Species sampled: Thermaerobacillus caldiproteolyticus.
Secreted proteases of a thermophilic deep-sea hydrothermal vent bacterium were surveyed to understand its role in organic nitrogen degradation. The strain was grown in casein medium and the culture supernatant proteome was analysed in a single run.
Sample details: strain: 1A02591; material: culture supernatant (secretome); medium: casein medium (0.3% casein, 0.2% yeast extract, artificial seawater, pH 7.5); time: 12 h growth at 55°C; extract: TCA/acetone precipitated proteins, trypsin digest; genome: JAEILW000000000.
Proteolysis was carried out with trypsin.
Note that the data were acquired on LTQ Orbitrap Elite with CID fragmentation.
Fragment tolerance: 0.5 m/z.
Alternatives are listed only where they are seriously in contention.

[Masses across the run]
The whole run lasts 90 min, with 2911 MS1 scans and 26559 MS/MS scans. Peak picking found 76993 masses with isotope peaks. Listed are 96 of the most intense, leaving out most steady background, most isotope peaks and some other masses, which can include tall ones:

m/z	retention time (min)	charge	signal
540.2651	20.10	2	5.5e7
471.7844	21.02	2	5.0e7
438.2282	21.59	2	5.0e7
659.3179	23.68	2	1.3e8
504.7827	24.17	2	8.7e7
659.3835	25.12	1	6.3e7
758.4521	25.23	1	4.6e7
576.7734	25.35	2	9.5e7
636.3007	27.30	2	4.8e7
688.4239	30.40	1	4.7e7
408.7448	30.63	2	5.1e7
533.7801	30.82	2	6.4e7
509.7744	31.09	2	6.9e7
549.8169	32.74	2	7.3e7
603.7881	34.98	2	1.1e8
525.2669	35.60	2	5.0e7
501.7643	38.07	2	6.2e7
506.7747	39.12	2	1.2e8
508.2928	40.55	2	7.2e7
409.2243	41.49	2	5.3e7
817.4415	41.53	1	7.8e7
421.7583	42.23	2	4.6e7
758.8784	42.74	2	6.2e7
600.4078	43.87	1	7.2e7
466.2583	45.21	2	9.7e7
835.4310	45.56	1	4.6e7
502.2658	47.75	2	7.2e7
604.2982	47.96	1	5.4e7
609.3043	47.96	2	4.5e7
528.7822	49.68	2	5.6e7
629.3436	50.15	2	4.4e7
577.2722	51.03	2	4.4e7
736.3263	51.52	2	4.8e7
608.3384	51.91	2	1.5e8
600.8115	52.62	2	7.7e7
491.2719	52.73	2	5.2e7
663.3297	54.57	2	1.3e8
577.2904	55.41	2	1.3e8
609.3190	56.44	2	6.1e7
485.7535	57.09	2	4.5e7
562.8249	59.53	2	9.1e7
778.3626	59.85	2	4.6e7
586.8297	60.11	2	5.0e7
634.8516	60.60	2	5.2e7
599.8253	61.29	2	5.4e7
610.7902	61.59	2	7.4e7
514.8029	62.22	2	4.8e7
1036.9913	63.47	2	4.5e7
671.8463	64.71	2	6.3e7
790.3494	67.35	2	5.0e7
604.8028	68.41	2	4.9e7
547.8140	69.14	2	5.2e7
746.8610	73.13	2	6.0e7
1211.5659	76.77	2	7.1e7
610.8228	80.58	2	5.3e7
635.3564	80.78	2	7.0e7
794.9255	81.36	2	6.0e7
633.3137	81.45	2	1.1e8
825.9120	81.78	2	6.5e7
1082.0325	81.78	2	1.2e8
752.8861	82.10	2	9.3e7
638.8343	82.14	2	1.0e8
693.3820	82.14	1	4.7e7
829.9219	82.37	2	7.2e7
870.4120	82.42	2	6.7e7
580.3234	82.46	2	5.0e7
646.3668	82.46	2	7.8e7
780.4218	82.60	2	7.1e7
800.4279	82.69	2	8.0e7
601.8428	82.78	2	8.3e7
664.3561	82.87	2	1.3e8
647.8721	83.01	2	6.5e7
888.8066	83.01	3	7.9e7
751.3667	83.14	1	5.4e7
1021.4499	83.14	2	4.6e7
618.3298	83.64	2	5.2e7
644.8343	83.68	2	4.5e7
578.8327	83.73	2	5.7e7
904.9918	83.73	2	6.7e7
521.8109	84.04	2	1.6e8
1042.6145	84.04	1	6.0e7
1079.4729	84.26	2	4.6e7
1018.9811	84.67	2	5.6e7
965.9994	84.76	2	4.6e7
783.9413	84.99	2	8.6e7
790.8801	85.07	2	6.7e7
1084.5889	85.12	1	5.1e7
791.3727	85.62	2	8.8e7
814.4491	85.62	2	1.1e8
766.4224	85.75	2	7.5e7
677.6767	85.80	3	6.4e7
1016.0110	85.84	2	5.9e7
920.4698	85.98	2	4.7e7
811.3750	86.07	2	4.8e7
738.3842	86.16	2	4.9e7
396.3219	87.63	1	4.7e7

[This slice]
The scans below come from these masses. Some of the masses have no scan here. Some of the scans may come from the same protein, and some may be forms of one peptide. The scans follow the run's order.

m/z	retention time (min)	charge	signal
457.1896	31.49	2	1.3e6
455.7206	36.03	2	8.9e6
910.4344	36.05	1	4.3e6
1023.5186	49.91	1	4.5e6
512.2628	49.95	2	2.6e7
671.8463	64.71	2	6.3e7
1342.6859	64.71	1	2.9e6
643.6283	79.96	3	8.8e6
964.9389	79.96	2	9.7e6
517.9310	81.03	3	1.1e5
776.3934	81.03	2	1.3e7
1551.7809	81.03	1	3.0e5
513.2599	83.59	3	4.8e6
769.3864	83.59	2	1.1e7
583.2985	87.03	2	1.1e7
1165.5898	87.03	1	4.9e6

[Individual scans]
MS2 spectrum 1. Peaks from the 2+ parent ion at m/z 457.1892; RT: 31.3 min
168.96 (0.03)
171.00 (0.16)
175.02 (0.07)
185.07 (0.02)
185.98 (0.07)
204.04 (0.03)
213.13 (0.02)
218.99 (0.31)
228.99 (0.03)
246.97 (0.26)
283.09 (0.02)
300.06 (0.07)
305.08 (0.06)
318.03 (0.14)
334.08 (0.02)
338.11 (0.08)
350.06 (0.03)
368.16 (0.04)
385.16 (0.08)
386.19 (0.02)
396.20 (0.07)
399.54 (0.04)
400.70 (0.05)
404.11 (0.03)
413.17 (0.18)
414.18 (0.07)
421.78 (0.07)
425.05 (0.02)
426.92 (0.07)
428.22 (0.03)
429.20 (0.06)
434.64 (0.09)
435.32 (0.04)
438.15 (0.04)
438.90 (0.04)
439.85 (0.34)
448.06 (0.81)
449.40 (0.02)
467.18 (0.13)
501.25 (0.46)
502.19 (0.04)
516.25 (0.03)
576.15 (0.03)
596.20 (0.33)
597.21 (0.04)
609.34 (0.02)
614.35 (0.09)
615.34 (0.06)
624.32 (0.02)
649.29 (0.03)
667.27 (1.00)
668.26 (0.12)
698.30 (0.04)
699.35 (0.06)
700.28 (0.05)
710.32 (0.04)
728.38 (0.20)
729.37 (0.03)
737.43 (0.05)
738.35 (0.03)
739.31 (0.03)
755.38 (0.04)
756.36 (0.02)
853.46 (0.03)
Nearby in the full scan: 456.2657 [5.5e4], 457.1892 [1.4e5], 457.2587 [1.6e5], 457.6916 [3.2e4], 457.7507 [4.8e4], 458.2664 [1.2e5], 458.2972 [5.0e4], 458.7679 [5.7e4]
Fragment annotation: y(1) +R = 175.02, y(2) +Y = 338.11, y(3) +E = 467.18, y(4) +E = 596.20, y(5) +A = 667.27, b(2) +DM = 246.97, b(3) +A = 318.03, b(5) +EE = 576.15, y(5)-H2O = 649.29, b(2)-H2O = 228.99, b(3)-H2O = 300.06, a(2) = 218.99, precursor-H2O^2 = 448.06, y(4) 13C = 597.21, y(5) 13C = 668.26
Suggested sequence: DMAEEYR (near certain, 99%)

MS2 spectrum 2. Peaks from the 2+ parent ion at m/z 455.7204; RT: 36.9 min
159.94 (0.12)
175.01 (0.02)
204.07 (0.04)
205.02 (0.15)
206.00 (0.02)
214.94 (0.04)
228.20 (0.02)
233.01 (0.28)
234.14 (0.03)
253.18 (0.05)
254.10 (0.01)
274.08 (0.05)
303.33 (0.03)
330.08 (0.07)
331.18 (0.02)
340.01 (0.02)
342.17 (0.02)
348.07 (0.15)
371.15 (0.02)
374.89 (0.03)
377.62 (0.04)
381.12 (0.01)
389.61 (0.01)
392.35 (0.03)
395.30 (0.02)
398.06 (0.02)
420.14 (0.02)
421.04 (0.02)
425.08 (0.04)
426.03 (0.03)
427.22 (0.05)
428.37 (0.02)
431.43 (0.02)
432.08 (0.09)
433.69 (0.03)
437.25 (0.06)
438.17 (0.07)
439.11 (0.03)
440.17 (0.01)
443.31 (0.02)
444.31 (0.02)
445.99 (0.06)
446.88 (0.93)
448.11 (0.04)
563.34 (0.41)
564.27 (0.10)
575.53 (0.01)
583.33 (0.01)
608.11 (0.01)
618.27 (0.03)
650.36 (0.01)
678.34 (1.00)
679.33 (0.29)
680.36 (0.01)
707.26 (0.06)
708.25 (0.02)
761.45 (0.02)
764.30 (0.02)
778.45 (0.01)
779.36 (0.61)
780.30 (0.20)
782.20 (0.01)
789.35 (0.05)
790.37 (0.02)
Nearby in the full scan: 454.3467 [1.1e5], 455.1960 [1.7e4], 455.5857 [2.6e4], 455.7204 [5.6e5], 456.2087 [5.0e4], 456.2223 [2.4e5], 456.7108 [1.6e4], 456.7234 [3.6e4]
Fragment annotation: y(2) +GK = 204.07, y(5) +PYV = 563.34, y(6) +D = 678.34, y(7) +T = 779.36, b(2) +MT = 233.01, b(3) +D = 348.07, b(6) +PYV = 707.26, b(3)-H2O = 330.08, b(4)-H2O = 427.22, a(2) = 205.02, precursor-H2O^2 = 446.88, b(4)-H2O 13C = 428.37, y(5) 13C = 564.27, y(6) 13C = 679.33, b(6) 13C = 708.25, y(7) 13C = 780.30
Suggested sequence: MTDPYVGK (near certain, 99%)

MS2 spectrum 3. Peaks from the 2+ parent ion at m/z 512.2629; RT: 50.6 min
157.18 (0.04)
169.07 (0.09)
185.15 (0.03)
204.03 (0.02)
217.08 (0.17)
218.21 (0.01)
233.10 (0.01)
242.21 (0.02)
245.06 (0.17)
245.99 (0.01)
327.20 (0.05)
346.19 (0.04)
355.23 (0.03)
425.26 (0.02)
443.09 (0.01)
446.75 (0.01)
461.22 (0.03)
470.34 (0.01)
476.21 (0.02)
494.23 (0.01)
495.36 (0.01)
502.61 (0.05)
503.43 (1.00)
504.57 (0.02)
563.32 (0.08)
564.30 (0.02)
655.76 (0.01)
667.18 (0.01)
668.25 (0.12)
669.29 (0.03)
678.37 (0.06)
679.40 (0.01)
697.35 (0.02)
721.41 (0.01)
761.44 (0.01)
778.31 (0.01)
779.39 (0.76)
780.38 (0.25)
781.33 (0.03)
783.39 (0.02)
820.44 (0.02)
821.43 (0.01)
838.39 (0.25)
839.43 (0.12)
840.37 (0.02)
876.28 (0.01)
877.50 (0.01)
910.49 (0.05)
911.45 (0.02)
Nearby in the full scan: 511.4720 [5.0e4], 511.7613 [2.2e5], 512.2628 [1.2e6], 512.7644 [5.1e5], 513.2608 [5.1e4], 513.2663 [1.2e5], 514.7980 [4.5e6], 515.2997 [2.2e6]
Against scan 2, the neutral mass is about 113.08 Da heavier. The peaks in common include scan 2's y(5), y(6) and y(7). Shifted by that mass: scan 2's b(2) to 346.19 (b(3) here), b(3) to 461.22 (b(4) here), b(6) to 820.44 (b(7) here).
Fragment annotation: y(5) = 563.32, y(6) +D = 678.37, y(7) +T = 779.39, y(8) +M = 910.49, b(2) +IM = 245.06, b(3) +T = 346.19, b(4) +D = 461.22, b(7) +PYV = 820.44, a(2) = 217.08, precursor-H2O^2 = 503.43, y(5) 13C = 564.30, y(6) 13C = 679.40, y(7) 13C = 780.38, b(7) 13C = 821.43, y(8) 13C = 911.45
Suggested sequence: IMTDPYVGK (near certain, 99%)

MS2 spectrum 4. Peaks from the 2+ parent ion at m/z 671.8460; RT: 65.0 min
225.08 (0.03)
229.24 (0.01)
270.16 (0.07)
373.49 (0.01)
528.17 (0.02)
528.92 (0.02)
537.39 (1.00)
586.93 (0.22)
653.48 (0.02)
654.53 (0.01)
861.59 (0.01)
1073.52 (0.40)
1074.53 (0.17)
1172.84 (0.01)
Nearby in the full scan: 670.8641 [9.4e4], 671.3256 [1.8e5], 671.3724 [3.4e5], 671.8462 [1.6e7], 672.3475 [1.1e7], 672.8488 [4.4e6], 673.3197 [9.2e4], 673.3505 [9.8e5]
Fragment annotation: y(3) +VVR = 373.49, y(7) = 861.59, y(9) +PD = 1073.52, y(9)^2 = 537.39, y(10)^2 +V = 586.93, b(3) +GIV = 270.16, y(9) 13C = 1074.53
Suggested sequence: GIVPDTEEEVVR (very likely, 90%)

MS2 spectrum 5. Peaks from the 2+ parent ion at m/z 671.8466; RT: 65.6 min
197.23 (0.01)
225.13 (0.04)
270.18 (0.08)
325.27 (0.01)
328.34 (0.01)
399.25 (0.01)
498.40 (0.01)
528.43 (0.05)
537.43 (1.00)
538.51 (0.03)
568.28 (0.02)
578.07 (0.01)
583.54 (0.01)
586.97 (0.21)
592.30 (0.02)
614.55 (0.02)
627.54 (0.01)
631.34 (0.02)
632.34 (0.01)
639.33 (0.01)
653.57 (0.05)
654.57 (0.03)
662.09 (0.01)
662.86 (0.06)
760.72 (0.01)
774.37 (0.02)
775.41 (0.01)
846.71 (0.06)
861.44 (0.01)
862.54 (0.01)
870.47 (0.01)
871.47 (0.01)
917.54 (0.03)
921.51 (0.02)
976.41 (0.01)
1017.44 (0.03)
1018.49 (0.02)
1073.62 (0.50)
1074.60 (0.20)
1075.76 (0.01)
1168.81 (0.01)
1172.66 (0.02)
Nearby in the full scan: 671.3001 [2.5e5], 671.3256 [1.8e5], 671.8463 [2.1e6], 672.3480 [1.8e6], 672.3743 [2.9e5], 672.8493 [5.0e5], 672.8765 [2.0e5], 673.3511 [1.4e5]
Same precursor as scan 4. Recurring here: that scan's b(3), y(9), y(9)^2 and y(10)^2.
Fragment annotation: y(9) = 1073.62, y(9)^2 = 537.43, y(10) +V = 1172.66, y(10)^2 = 586.97, b(3) +GIV = 270.18, y(9)-H2O^2 = 528.43, precursor-H2O^2 = 662.86, y(9) 13C = 1074.60
Suggested sequence: GIVPDTEEEVVR (near certain, 99%)

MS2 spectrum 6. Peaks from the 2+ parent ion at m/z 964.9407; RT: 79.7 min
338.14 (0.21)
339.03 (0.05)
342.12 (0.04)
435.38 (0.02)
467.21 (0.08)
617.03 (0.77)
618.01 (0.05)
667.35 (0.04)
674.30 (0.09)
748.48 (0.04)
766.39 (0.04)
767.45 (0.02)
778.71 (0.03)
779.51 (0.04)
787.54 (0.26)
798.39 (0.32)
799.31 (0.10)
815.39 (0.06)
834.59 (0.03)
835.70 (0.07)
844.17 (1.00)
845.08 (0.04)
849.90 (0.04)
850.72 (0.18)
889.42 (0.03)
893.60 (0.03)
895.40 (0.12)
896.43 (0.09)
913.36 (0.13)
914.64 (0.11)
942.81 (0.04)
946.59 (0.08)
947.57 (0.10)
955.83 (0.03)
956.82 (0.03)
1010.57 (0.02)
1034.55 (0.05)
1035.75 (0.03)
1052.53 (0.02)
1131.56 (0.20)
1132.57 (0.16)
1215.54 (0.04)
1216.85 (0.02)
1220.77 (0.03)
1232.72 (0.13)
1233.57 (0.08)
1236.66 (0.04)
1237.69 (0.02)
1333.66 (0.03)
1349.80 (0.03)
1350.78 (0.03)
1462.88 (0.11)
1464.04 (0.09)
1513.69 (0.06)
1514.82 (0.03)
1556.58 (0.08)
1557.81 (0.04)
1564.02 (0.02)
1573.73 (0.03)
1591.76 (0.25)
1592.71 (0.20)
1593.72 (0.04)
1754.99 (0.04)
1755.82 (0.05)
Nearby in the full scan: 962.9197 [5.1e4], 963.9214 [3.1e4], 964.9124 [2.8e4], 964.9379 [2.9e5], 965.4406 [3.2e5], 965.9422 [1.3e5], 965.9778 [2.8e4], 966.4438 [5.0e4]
Against scan 1, the neutral mass is about 1015.50 Da heavier. The peaks in common include scan 1's y(2), y(3) and y(5). Shifted by that mass: scan 1's b(3) to 1333.66 (b(11) here), b(5) to 1591.76 (b(13) here).
Fragment annotation: y(2) +YR = 338.14, y(3) +E = 467.21, y(5) +AE = 667.35, y(6) +M = 798.39, y(7) +D = 913.36, y(9) +YR = 1232.72, y(9)^2 = 617.03, y(10)^2 +D = 674.30, y(12)^2 +PE = 787.54, y(13)^2 +I = 844.17, b(9) = 1131.56, b(11) +MA = 1333.66, b(12) +E = 1462.88, b(13) +E = 1591.76, y(7)-H2O = 895.40, y(8)-NH3 = 1052.53, y(9)-NH3 = 1215.54, y(12)-NH3 = 1556.58, b(4)-H2O = 435.38, y(6) 13C = 799.31, b(9) 13C = 1132.57, y(9) 13C = 1233.57, b(12) 13C = 1464.04, b(13) 13C = 1592.71
Suggested sequence: IEIPEDYRDMAEEYR (near certain, 99%)

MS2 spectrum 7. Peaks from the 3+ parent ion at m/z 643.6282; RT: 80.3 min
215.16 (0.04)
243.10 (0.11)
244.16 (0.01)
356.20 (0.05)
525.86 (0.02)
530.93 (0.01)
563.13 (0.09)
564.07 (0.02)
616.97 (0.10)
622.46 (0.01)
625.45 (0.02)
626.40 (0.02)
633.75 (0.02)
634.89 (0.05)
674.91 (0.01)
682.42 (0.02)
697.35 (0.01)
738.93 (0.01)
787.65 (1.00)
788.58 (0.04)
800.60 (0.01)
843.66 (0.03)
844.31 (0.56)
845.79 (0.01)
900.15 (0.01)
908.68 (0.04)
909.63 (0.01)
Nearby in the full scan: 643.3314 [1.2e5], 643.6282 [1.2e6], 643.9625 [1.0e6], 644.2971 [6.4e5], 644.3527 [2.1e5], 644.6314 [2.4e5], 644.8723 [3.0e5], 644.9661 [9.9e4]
The same neutral mass as scan 6, at another charge. The peaks in common include that scan's y(9)^2, y(12)^2 and y(13)^2.
Fragment annotation: y(9)^2 = 616.97, y(12)^2 +PED = 787.65, y(13)^2 +I = 844.31, y(13)^3 = 563.13, y(14)^2 +E = 908.68, b(2) +IE = 243.10, b(3) +I = 356.20, a(2) = 215.16
Suggested sequence: IEIPEDYRDMAEEYR (very likely, 90%)

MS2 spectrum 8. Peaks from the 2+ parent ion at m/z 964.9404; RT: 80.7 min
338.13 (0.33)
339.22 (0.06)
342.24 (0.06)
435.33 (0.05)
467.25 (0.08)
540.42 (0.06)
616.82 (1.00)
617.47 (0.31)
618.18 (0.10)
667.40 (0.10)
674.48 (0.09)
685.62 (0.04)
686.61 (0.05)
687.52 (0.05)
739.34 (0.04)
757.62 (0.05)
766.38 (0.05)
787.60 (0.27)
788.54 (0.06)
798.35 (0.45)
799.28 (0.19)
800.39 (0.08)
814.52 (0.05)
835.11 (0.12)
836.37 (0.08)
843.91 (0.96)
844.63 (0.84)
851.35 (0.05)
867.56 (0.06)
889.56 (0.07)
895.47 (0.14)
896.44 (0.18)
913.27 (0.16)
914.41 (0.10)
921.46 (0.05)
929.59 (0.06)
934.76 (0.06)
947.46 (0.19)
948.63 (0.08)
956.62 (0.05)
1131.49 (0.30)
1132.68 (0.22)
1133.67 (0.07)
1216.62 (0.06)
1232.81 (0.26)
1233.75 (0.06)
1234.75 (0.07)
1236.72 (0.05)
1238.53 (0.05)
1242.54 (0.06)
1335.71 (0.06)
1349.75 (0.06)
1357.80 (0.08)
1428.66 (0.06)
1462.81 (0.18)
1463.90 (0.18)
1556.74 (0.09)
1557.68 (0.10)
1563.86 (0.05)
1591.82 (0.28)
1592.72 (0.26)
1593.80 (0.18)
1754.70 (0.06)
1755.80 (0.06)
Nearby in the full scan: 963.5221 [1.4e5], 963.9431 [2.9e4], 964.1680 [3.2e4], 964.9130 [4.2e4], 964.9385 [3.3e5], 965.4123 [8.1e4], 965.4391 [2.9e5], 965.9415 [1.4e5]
The same precursor as scan 6. Recurring here: that scan's y(3), y(5), y(6), y(7), y(9), y(9)^2, y(10)^2 and y(13)^2.
Fragment annotation: y(2) +YR = 338.13, y(3) +E = 467.25, y(5) +AE = 667.40, y(6) +M = 798.35, y(7) +D = 913.27, y(9) +YR = 1232.81, y(9)^2 = 616.82, y(10)^2 +D = 674.48, y(13)^2 +IPE = 843.91, b(9) = 1131.49, b(12) +MAE = 1462.81, b(13) +E = 1591.82, b(14) +Y = 1754.70, y(7)-H2O = 895.47, y(7)-NH3 = 896.44, y(12)-NH3 = 1556.74, y(13)-H2O^2 = 835.11, b(4)-H2O = 435.33, a(10) = 1234.75, a(13) = 1563.86, y(12)^2 or b(13)-H2O^2 = 787.60, y(6) 13C = 799.28, y(7) 13C = 914.41, b(9) 13C = 1132.68, y(9) 13C = 1233.75, b(12) 13C = 1463.90, y(12)-NH3 13C = 1557.68, b(13) 13C = 1592.72, b(14) 13C = 1755.80
Suggested sequence: IEIPEDYRDMAEEYR (near certain, 99%)

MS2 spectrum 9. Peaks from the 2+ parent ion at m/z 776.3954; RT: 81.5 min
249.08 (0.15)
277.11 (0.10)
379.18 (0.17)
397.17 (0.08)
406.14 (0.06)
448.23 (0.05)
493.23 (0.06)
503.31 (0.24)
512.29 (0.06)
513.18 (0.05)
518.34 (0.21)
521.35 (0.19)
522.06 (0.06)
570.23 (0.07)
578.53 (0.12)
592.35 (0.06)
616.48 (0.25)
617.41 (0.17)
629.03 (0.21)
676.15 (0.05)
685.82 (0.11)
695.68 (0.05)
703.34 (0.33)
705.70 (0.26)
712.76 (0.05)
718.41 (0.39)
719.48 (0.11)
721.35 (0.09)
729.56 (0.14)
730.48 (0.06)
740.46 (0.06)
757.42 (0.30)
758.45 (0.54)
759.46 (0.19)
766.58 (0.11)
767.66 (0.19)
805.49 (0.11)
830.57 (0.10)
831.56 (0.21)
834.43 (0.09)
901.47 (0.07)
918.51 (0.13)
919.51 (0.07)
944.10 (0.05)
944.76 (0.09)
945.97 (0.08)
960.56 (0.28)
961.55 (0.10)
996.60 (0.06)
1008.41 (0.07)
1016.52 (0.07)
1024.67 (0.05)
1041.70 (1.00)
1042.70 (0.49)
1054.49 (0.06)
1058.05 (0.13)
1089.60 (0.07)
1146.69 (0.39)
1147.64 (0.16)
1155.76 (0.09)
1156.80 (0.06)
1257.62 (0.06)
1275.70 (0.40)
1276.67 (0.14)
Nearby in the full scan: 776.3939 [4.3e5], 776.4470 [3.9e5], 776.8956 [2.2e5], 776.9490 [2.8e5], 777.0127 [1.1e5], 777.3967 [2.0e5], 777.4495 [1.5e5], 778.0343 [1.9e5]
Fragment annotation: y(4) = 518.34, y(5) +V = 617.41, y(6) +T = 718.41, y(7) +I = 831.56, y(8) +E = 960.56, y(9) +E = 1089.60, y(10) +G = 1146.69, y(11) +E = 1275.70, b(2) +YL = 277.11, b(3) +E = 406.14, b(5) +GE = 592.35, b(6) +E = 721.35, b(7) +I = 834.43, y(11)-H2O = 1257.62, b(6)-H2O = 703.34, b(9)-H2O = 1016.52, a(2) = 249.08, precursor-H2O^2 = 767.66, y(6) 13C = 719.48, y(8) 13C = 961.55, y(10) 13C = 1147.64, y(11) 13C = 1276.67
Suggested sequence: YLEGEEITVEELK (near certain, 99%)

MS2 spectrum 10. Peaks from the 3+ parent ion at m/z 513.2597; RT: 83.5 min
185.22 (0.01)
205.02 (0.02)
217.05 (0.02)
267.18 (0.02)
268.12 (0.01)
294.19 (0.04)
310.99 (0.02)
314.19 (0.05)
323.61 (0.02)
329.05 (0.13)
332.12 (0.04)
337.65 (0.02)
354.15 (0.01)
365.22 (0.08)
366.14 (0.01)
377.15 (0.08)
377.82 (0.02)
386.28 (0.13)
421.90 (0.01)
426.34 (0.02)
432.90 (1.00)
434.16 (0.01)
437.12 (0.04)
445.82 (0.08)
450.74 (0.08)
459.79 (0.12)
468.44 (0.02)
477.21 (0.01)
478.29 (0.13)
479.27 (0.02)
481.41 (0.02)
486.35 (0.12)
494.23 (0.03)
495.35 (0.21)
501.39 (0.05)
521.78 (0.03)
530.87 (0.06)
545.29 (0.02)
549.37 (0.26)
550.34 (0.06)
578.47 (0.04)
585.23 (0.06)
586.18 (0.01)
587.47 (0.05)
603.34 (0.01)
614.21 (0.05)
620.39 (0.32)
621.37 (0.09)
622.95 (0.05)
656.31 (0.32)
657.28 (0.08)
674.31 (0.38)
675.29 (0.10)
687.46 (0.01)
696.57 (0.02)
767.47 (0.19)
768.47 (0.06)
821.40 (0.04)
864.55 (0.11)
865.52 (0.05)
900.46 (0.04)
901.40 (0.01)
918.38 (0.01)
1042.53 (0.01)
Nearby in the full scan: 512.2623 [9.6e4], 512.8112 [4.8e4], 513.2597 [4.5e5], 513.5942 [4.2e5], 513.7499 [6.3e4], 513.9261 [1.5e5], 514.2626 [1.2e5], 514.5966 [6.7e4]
Fragment annotation: y(2) +FK = 294.19, y(3) +A = 365.22, y(4) +L = 478.29, y(5) +A = 549.37, y(6) +A = 620.39, y(7) +F = 767.47, y(8) +P = 864.55, y(8)^2 = 432.90, y(9)^2 +A = 468.44, b(6) = 674.31, b(6)^2 = 337.65, b(7)^2 +P = 386.28, b(8) +F = 918.38, b(8)^2 = 459.79, b(9)^2 +A = 495.35, b(10)^2 +A = 530.87, b(11)^2 +L = 587.47, b(12)^2 +A = 622.95, b(5)-H2O = 585.23, b(6)-H2O = 656.31, b(7)-H2O^2 = 377.15, b(8)-H2O = 900.46, b(8)-H2O^2 = 450.74, b(9)-H2O^2 = 486.35, b(10)-H2O^2 = 521.78, y(3) 13C = 366.14, y(4) 13C = 479.27, y(5) 13C = 550.34, b(5)-H2O 13C = 586.18, y(6) 13C = 621.37, b(6) 13C = 675.29, y(7) 13C = 768.47, y(8) 13C = 865.52
Suggested sequence: ESRDDAPFAALAFK (near certain, 99%)

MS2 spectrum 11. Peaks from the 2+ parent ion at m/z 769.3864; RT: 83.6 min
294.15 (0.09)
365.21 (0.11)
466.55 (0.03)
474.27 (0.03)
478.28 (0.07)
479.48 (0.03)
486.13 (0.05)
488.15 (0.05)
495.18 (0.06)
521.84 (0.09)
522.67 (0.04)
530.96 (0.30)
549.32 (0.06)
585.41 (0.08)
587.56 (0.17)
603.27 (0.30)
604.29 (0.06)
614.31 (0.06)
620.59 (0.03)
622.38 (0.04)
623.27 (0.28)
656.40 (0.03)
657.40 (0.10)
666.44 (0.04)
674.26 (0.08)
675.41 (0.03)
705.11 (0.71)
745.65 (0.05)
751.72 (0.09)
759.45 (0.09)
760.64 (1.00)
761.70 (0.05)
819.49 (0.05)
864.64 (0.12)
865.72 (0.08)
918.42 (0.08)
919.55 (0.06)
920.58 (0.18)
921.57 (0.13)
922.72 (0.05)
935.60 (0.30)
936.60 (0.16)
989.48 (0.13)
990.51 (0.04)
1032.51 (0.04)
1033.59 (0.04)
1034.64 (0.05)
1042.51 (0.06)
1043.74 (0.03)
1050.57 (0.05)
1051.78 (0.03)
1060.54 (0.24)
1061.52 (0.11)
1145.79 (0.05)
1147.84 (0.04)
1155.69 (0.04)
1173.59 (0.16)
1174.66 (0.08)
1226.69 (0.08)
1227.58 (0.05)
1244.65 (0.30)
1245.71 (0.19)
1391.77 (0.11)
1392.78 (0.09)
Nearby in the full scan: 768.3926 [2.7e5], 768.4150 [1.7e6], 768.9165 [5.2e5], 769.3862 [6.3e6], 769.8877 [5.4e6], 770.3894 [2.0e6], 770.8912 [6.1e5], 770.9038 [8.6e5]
Same neutral mass as scan 10, in a different charge state and at about the same time. The peaks in common include scan 10's b(8), b(10)^2, b(11)^2, y(2), y(3), y(4), y(5) and y(8).
Fragment annotation: y(2) +FK = 294.15, y(3) +A = 365.21, y(4) +L = 478.28, y(5) +A = 549.32, y(8) +PFA = 864.64, y(9) +A = 935.60, y(10) +D = 1050.57, y(13)^2 +SRD = 705.11, b(4) = 488.15, b(5) +D = 603.27, b(6) +A = 674.26, b(8) +PF = 918.42, b(9) +A = 989.48, b(10) +A = 1060.54, b(10)^2 = 530.96, b(11) +L = 1173.59, b(11)^2 = 587.56, b(12) +A = 1244.65, y(10)-NH3 = 1033.59, b(5)-H2O = 585.41, b(6)-H2O = 656.40, b(6)-NH3 = 657.40, b(10)-H2O = 1042.51, b(11)-H2O = 1155.69, b(12)-H2O = 1226.69, b(13) or y(13)-NH3 = 1391.77, precursor-H2O^2 = 760.64, b(5) 13C = 604.29, b(6) 13C = 675.41, y(8) 13C = 865.72, b(8) 13C = 919.55, y(9) 13C = 936.60, b(9) 13C = 990.51, b(10) 13C = 1061.52, b(11) 13C = 1174.66, b(12) 13C = 1245.71
Suggested sequence: ESRDDAPFAALAFK (near certain, 99%)

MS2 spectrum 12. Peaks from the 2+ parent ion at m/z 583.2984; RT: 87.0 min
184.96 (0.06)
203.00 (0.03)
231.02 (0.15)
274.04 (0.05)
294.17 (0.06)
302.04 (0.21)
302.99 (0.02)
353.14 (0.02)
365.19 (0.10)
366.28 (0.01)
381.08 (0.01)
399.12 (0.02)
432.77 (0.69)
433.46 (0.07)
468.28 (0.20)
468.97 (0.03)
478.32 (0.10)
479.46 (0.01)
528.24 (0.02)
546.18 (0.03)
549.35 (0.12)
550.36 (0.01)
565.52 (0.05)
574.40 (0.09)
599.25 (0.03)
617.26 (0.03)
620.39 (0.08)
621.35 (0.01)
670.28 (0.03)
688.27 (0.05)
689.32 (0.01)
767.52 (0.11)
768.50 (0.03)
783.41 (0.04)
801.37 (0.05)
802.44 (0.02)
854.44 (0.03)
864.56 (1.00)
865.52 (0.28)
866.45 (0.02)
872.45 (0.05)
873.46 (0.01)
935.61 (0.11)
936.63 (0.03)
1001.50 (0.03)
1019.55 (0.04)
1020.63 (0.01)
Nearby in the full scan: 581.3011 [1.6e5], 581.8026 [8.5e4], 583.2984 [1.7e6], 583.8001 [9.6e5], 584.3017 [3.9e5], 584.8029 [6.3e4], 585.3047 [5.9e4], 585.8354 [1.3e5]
Relative to scan 10, this peptide measures about 372.18 Da lighter. Shared peaks include that scan's y(3), y(4), y(5), y(6), y(7), y(8), y(8)^2 and y(9)^2. Shifted by that mass: scan 10's b(6) to 302.04 (b(3) here), b(8) to 546.18 (b(5) here).
Fragment annotation: y(2) +FK = 294.17, y(3) +A = 365.19, y(4) +L = 478.32, y(5) +A = 549.35, y(6) +A = 620.39, y(7) +F = 767.52, y(8) +P = 864.56, y(8)^2 = 432.77, y(9) +A = 935.61, y(9)^2 = 468.28, b(2) +DD = 231.02, b(3) +A = 302.04, b(4) +P = 399.12, b(5) +F = 546.18, b(6) +A = 617.26, b(7) +A = 688.27, b(8) +L = 801.37, b(9) +A = 872.45, b(10) +F = 1019.55, b(5)-H2O = 528.24, b(6)-H2O = 599.25, b(7)-H2O = 670.28, b(8)-H2O = 783.41, b(9)-H2O = 854.44, b(10)-H2O = 1001.50, a(2) = 203.00, a(3) = 274.04, precursor-H2O^2 = 574.40, y(3) 13C = 366.28, y(4) 13C = 479.46, y(5) 13C = 550.36, y(6) 13C = 621.35, b(7) 13C = 689.32, y(7) 13C = 768.50, b(8) 13C = 802.44, y(8) 13C = 865.52, b(9) 13C = 873.46, y(9) 13C = 936.63, b(10) 13C = 1020.63
Suggested sequence: DDAPFAALAFK (near certain, 99%)

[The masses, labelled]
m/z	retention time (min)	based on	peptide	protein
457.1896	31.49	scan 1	DMAEEYR	fusA
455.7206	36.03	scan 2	MTDPYVGK	fusA
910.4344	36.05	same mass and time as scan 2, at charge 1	MTDPYVGK	fusA
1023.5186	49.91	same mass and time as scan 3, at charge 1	IMTDPYVGK	fusA
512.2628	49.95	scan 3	IMTDPYVGK	fusA
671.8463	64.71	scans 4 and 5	GIVPDTEEEVVR	fusA
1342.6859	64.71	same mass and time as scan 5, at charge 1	GIVPDTEEEVVR	fusA
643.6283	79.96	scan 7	IEIPEDYRDMAEEYR	fusA
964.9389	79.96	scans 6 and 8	IEIPEDYRDMAEEYR	fusA
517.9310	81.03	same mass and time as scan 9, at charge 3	YLEGEEITVEELK	fusA
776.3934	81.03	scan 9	YLEGEEITVEELK	fusA
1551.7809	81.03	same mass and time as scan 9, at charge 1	YLEGEEITVEELK	fusA
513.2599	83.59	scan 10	ESRDDAPFAALAFK	fusA
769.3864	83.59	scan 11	ESRDDAPFAALAFK	fusA
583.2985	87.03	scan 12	DDAPFAALAFK	fusA
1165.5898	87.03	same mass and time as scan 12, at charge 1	DDAPFAALAFK	fusA

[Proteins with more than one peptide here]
- Scans 1, 2, 3, 4, 5, 6, 7, 8, 9, 10, 11 and 12: 8 peptides of Elongation factor G (fusA, A0A7V9ZAA2, Thermaerobacillus caldiproteolyticus). These scans cover residues 197-211, 229-241 and 289-323 of its 692 residues.